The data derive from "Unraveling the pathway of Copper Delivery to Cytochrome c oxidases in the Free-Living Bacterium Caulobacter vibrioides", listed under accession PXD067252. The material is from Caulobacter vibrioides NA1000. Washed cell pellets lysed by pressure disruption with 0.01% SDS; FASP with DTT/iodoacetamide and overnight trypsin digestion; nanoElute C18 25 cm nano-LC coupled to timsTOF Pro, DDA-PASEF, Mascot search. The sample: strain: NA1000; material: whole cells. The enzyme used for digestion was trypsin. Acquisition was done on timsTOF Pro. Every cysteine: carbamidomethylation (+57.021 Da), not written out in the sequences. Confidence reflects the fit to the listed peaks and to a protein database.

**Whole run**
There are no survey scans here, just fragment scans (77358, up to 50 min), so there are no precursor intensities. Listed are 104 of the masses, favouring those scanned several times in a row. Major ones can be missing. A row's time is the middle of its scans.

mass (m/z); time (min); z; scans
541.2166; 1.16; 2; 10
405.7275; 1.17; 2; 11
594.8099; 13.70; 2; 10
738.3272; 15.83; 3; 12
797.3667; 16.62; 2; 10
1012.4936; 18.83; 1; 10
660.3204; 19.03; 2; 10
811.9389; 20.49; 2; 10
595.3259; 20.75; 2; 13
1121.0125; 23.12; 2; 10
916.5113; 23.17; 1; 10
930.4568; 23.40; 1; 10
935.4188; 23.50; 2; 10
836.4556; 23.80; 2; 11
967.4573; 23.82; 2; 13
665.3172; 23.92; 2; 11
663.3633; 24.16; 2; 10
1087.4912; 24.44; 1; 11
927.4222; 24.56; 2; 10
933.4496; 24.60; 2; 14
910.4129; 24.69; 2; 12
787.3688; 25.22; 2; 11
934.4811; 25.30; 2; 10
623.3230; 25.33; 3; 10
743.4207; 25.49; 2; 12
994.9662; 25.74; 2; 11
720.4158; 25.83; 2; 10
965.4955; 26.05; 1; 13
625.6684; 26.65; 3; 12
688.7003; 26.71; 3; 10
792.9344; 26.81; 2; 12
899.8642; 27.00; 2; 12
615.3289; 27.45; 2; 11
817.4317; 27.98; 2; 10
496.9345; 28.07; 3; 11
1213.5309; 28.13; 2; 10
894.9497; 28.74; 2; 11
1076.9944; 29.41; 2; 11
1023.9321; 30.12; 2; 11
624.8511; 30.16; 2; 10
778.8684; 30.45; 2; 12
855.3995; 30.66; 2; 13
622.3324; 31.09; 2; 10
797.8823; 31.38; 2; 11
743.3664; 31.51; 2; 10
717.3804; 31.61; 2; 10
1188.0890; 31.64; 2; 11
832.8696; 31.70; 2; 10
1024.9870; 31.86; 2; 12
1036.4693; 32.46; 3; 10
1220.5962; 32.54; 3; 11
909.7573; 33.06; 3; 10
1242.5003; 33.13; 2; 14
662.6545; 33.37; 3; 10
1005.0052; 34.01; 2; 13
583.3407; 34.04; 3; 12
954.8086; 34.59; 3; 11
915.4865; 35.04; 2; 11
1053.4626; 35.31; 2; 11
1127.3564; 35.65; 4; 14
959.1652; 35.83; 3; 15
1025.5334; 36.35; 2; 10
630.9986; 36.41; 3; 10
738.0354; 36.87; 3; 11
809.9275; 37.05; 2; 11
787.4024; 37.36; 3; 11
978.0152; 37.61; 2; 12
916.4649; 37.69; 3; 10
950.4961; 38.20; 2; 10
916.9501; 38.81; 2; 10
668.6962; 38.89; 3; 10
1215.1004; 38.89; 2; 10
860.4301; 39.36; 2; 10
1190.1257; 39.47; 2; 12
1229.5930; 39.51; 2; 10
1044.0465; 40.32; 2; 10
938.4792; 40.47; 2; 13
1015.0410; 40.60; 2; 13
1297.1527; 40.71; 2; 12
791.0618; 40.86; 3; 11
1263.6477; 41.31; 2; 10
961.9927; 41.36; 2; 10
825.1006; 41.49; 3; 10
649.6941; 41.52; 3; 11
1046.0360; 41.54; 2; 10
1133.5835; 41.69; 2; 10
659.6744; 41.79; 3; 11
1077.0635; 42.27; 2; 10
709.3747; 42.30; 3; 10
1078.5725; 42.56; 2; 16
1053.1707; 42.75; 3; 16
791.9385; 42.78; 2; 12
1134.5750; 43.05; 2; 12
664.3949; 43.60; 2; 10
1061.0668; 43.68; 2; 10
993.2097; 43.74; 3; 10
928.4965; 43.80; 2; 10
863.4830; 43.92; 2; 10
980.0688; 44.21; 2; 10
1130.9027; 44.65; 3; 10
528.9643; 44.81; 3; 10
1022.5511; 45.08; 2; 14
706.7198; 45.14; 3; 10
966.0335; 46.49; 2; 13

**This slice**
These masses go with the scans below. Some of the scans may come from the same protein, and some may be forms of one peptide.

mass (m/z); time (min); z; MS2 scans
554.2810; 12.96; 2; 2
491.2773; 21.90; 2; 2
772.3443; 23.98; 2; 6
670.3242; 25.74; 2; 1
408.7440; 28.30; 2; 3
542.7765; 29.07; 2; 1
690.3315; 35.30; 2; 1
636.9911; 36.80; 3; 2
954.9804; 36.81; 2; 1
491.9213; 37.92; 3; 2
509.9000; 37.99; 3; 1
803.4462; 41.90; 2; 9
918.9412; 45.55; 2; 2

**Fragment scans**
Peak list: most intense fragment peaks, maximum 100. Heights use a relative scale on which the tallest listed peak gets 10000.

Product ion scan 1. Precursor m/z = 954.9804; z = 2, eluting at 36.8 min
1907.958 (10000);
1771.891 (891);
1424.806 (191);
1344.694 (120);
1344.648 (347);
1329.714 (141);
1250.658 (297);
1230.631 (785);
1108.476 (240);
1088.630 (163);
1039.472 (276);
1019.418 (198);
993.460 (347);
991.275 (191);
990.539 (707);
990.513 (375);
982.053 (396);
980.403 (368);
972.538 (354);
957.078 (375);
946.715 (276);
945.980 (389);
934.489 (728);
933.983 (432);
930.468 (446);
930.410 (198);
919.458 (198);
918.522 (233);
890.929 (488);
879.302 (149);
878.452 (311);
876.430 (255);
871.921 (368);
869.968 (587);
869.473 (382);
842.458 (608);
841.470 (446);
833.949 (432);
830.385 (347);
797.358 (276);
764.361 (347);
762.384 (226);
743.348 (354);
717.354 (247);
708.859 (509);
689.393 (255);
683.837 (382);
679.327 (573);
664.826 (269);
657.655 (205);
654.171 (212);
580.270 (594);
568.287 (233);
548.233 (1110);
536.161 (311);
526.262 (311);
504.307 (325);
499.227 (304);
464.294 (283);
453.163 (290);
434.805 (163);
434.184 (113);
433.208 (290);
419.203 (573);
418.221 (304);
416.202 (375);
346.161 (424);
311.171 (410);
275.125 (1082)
Candidate: HHAAYVTALNGLLNGDDK 90%
Fragment annotation:
y5	548.233
b2	275.125
y17	1771.891
y12	1230.631
b5	580.270
b6	679.327
b3	346.161
precursor-H2O²⁺	945.980
b11²⁺	568.287
y13	1329.714
b13-NH3	1344.694
y4	434.184

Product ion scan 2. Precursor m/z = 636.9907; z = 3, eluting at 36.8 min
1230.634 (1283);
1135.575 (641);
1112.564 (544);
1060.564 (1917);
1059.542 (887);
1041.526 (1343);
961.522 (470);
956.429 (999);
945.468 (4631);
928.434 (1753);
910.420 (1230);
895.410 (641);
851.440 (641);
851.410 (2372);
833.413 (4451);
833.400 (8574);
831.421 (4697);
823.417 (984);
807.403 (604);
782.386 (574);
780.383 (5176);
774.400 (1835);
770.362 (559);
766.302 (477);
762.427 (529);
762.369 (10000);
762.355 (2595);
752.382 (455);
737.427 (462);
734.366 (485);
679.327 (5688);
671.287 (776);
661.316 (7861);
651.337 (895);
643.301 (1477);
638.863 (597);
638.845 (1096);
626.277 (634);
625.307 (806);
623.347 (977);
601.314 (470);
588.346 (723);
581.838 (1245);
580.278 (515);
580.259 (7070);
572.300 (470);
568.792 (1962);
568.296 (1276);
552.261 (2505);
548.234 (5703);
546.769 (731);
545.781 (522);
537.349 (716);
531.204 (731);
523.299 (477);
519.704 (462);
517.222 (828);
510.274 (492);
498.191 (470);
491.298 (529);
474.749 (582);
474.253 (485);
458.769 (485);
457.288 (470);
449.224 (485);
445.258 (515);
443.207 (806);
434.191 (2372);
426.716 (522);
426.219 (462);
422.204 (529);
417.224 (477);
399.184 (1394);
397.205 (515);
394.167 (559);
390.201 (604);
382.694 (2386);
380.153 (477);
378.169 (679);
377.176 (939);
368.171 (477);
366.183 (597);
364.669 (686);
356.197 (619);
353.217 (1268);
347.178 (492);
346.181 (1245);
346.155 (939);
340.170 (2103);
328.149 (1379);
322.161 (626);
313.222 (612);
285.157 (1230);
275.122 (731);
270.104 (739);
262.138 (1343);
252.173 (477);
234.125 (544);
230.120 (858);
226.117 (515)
The same neutral mass as scan 1, at another charge and at about the same time. Recurring here: scan 1's b2, b3, b5, b6, b11²⁺, y4, y5 and y12.
Candidate: HHAAYVTALNGLLNGDDK 99%
Fragment annotation:
b7-H2O	762.369
b8-H2O	833.400
y6	661.316
b5	580.259
y5	548.234
b6	679.327
b7	780.383
y8	831.421
y9	945.468
y4	434.191
b8	851.410
b6²⁺	340.170
y7	774.400
y9-NH3	928.434
y6-H2O	643.301
b4-H2O	399.184
b3-H2O	328.149
y2	262.138
y10-NH3	1041.526
y12	1230.634
b11²⁺	568.296
internal LNG	285.157
a8	823.417
b3	346.155
a6	651.337
internal HAAY	443.207
b2	275.122
y5-NH3	531.204
b11	1135.575
y6-H2O²⁺	322.161
y11-NH3	1112.564
b8²⁺	426.219
a7	752.382

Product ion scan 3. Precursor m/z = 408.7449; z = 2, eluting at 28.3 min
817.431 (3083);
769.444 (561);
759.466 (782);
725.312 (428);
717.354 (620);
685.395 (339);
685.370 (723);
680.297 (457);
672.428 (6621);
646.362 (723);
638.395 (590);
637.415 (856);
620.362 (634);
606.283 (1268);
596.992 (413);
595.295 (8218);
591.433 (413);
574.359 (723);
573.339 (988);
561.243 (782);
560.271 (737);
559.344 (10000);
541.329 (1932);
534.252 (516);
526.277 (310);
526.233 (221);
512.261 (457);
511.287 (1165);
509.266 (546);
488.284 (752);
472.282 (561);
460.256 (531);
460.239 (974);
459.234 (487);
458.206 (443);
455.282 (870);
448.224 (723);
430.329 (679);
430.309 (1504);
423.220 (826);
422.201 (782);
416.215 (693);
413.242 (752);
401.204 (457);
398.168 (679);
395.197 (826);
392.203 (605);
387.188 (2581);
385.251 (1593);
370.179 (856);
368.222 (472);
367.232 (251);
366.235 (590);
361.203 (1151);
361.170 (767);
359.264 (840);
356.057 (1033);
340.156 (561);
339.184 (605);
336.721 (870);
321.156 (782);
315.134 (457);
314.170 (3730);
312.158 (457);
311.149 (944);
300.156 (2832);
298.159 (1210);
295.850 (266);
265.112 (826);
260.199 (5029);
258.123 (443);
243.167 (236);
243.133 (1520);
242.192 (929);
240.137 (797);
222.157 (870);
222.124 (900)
Candidate: GSLEAVIK 99%
Fragment annotation:
y5	559.344
y6	672.428
y2	260.199
internal LEA	314.170
internal EAV	300.156
b4	387.188
y5-H2O	541.329
y4	430.309
y6²⁺	336.721
y3	359.264
b3-H2O	240.137
y7	759.466
internal LEAV	413.242
internal SLEA	401.204
y2-NH3	243.167

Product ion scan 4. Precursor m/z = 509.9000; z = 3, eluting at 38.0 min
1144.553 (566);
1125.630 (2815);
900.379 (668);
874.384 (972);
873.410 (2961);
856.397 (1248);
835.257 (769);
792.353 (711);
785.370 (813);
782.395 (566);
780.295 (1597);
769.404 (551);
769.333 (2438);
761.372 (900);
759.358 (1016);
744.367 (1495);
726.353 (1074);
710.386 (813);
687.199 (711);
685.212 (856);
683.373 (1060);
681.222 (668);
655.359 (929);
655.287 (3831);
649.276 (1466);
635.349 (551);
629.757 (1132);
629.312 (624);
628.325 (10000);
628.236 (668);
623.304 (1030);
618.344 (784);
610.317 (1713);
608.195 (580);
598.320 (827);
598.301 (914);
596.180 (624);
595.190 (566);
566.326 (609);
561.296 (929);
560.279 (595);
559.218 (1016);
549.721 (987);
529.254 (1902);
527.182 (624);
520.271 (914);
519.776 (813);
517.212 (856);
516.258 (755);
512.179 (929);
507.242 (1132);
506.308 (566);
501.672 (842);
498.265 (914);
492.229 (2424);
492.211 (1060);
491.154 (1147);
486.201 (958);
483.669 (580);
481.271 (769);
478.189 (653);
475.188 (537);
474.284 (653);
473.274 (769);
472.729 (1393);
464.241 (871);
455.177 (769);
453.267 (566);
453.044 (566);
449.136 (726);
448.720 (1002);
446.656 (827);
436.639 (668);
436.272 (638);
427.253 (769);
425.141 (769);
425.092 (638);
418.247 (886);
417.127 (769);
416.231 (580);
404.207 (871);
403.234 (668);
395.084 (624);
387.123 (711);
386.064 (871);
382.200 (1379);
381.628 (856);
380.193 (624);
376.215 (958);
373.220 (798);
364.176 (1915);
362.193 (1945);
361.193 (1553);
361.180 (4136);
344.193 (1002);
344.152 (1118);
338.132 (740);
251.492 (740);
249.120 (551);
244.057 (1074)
Candidate: HPFVFMNYMGER 90%
Fragment annotation:
b5	628.325
y3	361.180
y5	655.287
b7	873.410
y6	769.333
y4	492.229
b3-H2O	364.176
b5-H2O	610.317
b7-NH3	856.397
y3-NH3	344.152
b6	759.358
y7	900.379
b6²⁺	380.193
y4-NH3	475.188

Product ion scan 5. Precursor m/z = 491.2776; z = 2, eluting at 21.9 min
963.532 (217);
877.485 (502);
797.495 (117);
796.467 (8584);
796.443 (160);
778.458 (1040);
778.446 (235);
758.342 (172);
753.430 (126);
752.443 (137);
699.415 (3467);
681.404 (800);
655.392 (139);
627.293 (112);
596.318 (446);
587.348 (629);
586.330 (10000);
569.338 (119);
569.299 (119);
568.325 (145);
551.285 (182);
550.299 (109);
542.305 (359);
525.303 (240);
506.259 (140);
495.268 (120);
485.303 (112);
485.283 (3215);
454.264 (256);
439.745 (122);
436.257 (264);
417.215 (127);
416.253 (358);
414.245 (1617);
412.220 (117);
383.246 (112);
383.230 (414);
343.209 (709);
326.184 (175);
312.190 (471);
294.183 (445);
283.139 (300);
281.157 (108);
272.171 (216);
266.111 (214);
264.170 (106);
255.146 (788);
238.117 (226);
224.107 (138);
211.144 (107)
Candidate: NAPLTAAAPR 99%
Fragment annotation:
y6	586.330
y8	796.467
y7	699.415
y5	485.283
y4	414.245
y8-H2O	778.458
y7-H2O	681.404
a3	255.146
y3	343.209
internal PLT	312.190
internal PLT-H2O	294.183
internal APLT	383.230
b3	283.139
internal PLTAA	454.264
internal PLTAAA	525.303
y2	272.171
b3-NH3	266.111
b6-NH3	551.285
y3-NH3	326.184
y6-H2O	568.325
y6-NH3	569.299
b6-H2O	550.299
internal PL	211.144

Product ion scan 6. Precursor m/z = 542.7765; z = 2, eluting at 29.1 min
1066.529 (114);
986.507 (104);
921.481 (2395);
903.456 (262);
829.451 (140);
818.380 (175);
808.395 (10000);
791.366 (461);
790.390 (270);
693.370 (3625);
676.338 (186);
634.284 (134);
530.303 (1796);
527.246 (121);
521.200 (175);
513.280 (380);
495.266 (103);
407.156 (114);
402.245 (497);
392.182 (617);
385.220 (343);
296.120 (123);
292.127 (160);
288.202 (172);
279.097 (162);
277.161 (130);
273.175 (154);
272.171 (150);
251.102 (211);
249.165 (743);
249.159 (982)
Candidate: YLDYQNLR 99%
Fragment annotation:
y6	808.395
y5	693.370
y7	921.481
y4	530.303
a2	249.159
b3	392.182
y3	402.245
y6-NH3	791.366
y4-NH3	513.280
y3-NH3	385.220
y6-H2O	790.390
y7-H2O	903.456
internal DY-CO	251.102
y5-NH3	676.338
internal DYQN	521.200
y2	288.202
internal DY	279.097
internal YQ	292.127
internal DYQ	407.156

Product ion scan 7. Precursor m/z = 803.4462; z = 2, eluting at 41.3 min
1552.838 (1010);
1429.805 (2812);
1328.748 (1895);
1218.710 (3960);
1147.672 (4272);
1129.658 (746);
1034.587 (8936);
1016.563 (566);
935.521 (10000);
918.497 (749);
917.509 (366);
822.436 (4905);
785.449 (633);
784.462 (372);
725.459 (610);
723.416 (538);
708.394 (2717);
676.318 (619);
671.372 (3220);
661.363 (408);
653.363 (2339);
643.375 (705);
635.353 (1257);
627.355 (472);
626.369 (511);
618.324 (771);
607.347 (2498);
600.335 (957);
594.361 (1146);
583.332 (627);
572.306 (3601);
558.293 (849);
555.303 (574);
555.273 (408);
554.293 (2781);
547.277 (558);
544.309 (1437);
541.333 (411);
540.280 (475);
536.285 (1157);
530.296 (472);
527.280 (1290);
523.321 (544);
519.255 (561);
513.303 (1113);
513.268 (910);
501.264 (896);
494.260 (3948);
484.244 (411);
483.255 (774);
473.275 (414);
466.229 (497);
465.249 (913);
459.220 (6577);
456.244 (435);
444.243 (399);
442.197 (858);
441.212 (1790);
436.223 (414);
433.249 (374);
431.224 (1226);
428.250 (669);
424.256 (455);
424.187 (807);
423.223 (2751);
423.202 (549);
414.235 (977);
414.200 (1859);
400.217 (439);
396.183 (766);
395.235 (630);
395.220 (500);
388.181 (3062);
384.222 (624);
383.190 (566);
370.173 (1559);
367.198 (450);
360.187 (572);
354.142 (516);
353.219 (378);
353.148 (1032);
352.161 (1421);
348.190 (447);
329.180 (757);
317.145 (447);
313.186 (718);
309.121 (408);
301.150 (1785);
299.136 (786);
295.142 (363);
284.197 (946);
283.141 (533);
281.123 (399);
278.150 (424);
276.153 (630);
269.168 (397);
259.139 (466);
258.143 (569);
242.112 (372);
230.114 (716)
Candidate: ASTQALVLNTLAFEK 99%
Fragment annotation:
y8	935.521
y9	1034.587
b5	459.220
y7	822.436
y10	1147.672
y11	1218.710
y4	494.260
b6	572.306
b7	671.372
b4	388.181
y13-H2O	1429.805
b6-H2O	554.293
y3	423.223
y6	708.394
y5	607.347
b7-H2O	653.363
y12-H2O	1328.748
b5-H2O	441.212
internal TQA	301.150
b4-H2O	370.173
a6	544.309
a5	431.224
internal TQAL	414.235
internal ALV	284.197
b5-NH3	442.197
internal STQ-H2O	299.136
internal LNT	329.180
y8-NH3	918.497
y10-H2O	1129.658
internal QAL	313.186
internal TQ	230.114
a7	643.375
internal VLNT	428.250
y2	276.153
a4	360.187
y2-H2O	258.143
internal TQA-H2O	283.141
internal STQ	317.145
internal NTLA	400.217
b6-NH3	555.273
b3-H2O	242.112
b8	784.462
y8-H2O	917.509

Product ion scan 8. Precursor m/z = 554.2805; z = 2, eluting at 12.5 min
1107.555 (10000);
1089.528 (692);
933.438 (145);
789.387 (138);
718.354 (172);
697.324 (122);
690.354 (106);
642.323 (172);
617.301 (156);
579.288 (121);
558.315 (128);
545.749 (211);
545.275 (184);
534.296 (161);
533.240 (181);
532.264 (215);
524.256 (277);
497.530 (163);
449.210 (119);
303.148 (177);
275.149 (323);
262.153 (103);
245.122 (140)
Candidate: RYETPAQSR 90%
Fragment annotation:
precursor	1107.555
precursor-H2O²⁺	545.275
b4-NH3	533.240
b2-NH3	303.148
y6-NH3	642.323
b6	718.354
b8	933.438
y2-NH3	245.122
b3	449.210
a6	690.354
y2	262.153

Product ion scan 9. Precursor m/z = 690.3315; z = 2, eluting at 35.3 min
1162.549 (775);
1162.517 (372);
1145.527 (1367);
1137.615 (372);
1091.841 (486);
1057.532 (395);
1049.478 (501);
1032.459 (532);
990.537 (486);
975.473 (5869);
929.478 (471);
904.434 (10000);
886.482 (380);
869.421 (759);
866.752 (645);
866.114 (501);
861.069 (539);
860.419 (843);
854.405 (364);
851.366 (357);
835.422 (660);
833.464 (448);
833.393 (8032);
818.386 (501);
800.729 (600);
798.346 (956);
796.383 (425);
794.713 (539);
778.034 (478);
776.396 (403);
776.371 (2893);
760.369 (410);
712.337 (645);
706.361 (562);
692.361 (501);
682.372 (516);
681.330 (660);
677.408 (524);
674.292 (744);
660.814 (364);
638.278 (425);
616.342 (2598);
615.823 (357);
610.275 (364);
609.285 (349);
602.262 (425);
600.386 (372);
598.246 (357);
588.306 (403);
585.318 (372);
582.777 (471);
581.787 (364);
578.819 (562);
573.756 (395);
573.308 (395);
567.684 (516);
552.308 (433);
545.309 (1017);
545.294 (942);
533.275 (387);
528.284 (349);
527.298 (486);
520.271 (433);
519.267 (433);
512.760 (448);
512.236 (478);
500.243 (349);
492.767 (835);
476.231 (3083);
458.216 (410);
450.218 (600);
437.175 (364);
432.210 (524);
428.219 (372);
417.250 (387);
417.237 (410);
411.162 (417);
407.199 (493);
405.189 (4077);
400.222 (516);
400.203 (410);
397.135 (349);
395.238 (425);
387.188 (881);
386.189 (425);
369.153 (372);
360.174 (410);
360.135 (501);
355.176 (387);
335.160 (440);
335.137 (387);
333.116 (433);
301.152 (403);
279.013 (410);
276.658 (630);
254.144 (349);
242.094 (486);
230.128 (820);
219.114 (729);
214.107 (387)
Candidate: AFWAAGCAQLER 99%
Fragment annotation:
y8	904.434
y7	833.393
y9	975.473
b3	405.189
b4	476.231
y6	776.371
y5	616.342
y4	545.309
b3-H2O	387.188
b2	219.114
precursor-H2O²⁺	681.330
y3-NH3	400.222
internal CAQ	360.135
y4-H2O	527.298
b4-H2O	458.216
y3	417.250
y4-NH3	528.284

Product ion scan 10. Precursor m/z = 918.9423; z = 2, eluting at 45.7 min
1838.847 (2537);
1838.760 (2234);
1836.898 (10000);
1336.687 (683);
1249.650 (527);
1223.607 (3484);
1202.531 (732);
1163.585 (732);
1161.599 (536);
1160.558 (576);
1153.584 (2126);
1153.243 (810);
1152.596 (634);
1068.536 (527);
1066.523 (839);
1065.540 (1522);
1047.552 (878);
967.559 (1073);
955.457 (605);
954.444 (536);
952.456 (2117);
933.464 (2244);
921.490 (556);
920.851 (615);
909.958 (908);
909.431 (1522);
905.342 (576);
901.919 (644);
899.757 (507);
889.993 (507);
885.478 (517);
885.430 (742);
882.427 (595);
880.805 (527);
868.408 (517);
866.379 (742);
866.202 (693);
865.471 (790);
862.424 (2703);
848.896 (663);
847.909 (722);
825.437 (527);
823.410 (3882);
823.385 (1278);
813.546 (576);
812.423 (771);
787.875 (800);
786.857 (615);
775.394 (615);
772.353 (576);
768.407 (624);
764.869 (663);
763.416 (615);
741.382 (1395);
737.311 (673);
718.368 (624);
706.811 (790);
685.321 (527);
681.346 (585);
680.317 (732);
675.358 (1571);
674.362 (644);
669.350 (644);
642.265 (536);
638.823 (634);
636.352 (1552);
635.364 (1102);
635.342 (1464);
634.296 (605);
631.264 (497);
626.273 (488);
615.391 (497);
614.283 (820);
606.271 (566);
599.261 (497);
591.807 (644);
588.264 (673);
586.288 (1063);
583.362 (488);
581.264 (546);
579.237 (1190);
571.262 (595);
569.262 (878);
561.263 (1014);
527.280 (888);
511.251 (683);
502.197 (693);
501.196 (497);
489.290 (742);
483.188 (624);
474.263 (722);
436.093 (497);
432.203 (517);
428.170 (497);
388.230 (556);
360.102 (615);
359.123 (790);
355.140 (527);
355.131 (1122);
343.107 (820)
Candidate: AANDELASLEGMFLEAR 99%
Fragment annotation:
y7	823.410
y11	1223.607
y8	952.456
y9	1065.540
y5	635.342
b4-NH3	355.131
b6	614.283
b9	885.430
b12	1202.531
y15²⁺	847.909
y12	1336.687
b5-H2O	483.188
b8	772.353
b7	685.321
b9-NH3	868.408
b5	501.196

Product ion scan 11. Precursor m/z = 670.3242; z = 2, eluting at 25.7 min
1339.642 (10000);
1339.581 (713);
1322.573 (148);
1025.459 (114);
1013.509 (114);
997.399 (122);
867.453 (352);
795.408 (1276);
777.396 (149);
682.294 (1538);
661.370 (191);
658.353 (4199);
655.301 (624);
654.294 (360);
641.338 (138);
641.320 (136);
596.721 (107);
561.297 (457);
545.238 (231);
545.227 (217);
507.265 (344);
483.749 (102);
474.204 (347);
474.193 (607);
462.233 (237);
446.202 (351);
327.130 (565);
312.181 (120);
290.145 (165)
Candidate: (pyro)-QSGAFAHPVTADR 99%
Fragment annotation:
precursor	1339.642
y6	658.353
b7	682.294
y7	795.408
b5	474.193
b4	327.130
y5	561.297
a5	446.202
y9²⁺	507.265
y4	462.233
b6	545.238
y2	290.145
y7-H2O	777.396
y6-NH3	641.320
y9	1013.509

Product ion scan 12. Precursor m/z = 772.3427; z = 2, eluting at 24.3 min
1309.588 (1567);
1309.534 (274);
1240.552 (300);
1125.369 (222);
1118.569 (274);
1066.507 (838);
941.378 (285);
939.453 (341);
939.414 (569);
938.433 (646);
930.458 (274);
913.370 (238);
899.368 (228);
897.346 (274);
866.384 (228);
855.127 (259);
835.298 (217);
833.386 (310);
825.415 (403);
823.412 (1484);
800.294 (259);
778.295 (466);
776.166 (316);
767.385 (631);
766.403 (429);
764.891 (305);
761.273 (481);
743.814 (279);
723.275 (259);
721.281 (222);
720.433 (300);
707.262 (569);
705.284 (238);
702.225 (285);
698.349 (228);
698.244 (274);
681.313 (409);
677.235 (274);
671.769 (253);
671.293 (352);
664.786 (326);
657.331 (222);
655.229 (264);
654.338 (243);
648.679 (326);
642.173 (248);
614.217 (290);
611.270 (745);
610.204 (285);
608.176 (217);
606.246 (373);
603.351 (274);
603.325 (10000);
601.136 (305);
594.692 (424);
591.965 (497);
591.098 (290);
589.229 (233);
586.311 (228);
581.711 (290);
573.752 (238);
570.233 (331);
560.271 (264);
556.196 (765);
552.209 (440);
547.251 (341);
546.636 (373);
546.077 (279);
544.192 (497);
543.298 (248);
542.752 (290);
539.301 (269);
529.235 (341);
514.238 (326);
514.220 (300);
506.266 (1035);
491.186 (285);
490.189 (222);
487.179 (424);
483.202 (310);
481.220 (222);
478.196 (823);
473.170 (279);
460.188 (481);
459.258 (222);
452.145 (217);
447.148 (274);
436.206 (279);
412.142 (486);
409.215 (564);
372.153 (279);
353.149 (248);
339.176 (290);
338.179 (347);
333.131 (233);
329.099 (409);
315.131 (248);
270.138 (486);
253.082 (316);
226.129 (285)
Candidate: HPFVFM(ox)NYMGER 30% / HPFVFMNYM(ox)GER 30%
Fragment annotation (top candidate):
y10	1309.588
b10	1240.552
b7-H2O²⁺	436.206

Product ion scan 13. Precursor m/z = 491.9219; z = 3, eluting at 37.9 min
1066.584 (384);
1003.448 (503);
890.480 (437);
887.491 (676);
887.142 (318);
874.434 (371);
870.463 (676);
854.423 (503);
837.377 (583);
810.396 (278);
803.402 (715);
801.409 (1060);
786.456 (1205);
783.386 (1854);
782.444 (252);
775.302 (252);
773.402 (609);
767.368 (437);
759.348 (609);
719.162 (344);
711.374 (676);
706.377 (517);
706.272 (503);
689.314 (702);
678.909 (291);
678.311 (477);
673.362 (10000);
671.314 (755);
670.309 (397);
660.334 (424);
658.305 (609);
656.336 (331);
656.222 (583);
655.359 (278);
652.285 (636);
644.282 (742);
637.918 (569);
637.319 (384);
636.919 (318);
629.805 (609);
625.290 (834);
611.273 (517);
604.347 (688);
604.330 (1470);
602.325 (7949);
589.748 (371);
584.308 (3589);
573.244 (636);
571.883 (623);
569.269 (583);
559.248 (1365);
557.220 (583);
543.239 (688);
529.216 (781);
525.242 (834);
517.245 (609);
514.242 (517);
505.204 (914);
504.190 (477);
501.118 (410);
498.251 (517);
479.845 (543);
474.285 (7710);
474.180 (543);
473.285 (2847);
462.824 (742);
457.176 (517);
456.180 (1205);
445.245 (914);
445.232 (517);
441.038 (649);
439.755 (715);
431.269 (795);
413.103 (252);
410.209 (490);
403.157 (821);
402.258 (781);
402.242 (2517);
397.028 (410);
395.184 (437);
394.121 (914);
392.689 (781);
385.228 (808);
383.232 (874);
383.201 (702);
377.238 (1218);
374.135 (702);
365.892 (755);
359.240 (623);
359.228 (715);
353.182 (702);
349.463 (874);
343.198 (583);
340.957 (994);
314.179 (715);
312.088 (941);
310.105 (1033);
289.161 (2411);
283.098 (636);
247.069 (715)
Candidate: AGDETLTLAEALNR 99%
Fragment annotation:
y6	673.362
y5	602.325
y5-H2O	584.308
y4	473.285
y3	402.242
y2	289.161
b8-H2O	783.386
b5-H2O	456.180
y7	786.456
b8	801.409
y8-NH3	870.463
y8	887.491
a8	773.402
b5	474.180
internal ETLT	445.232
b9-H2O	854.423
b7-H2O	670.309
y6-NH3	656.336
y6-H2O	655.359

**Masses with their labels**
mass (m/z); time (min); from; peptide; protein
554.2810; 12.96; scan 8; RYETPAQSR; Oligoendopeptidase F (A0A0H3CEW3)
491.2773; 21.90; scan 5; NAPLTAAAPR; Oligoendopeptidase F (A0A0H3CEW3)
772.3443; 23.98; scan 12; HPFVFM(ox)NYMGER (only a guess); Oligoendopeptidase F (A0A0H3CEW3), if the peptide is right
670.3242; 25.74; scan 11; (pyro)-QSGAFAHPVTADR; Oligoendopeptidase F (A0A0H3CEW3)
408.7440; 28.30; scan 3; GSLEAVIK; Superoxide dismutase (A0A0H3CDZ7)
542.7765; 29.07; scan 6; YLDYQNLR; Superoxide dismutase (A0A0H3CDZ7)
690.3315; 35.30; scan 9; AFWAAGCAQLER; Oligoendopeptidase F (A0A0H3CEW3)
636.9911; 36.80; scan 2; HHAAYVTALNGLLNGDDK; Superoxide dismutase (A0A0H3CDZ7)
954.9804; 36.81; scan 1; HHAAYVTALNGLLNGDDK; Superoxide dismutase (A0A0H3CDZ7)
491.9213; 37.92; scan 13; AGDETLTLAEALNR; Oligoendopeptidase F (A0A0H3CEW3)
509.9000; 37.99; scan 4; HPFVFMNYMGER; Oligoendopeptidase F (A0A0H3CEW3)
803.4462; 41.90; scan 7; ASTQALVLNTLAFEK; Oligoendopeptidase F (A0A0H3CEW3)
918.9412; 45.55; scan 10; AANDELASLEGMFLEAR; Oligoendopeptidase F (A0A0H3CEW3)

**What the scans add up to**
- Scans 1, 2, 3 and 6: 3 peptides of Superoxide dismutase (CCNA_03672, A0A0H3CDZ7). These scans cover residues 31-56 and 162-169 of its 206 residues.
- Scans 4, 5, 7, 8, 9, 10, 11 and 13: 8 peptides of Oligoendopeptidase F (CCNA_03422, A0A0H3CEW3). These scans cover residues 36-52, 190-203, 227-241, 249-257, 305-314, 358-382 and 576-587 of its 596 residues. Scan 12 may belong here too.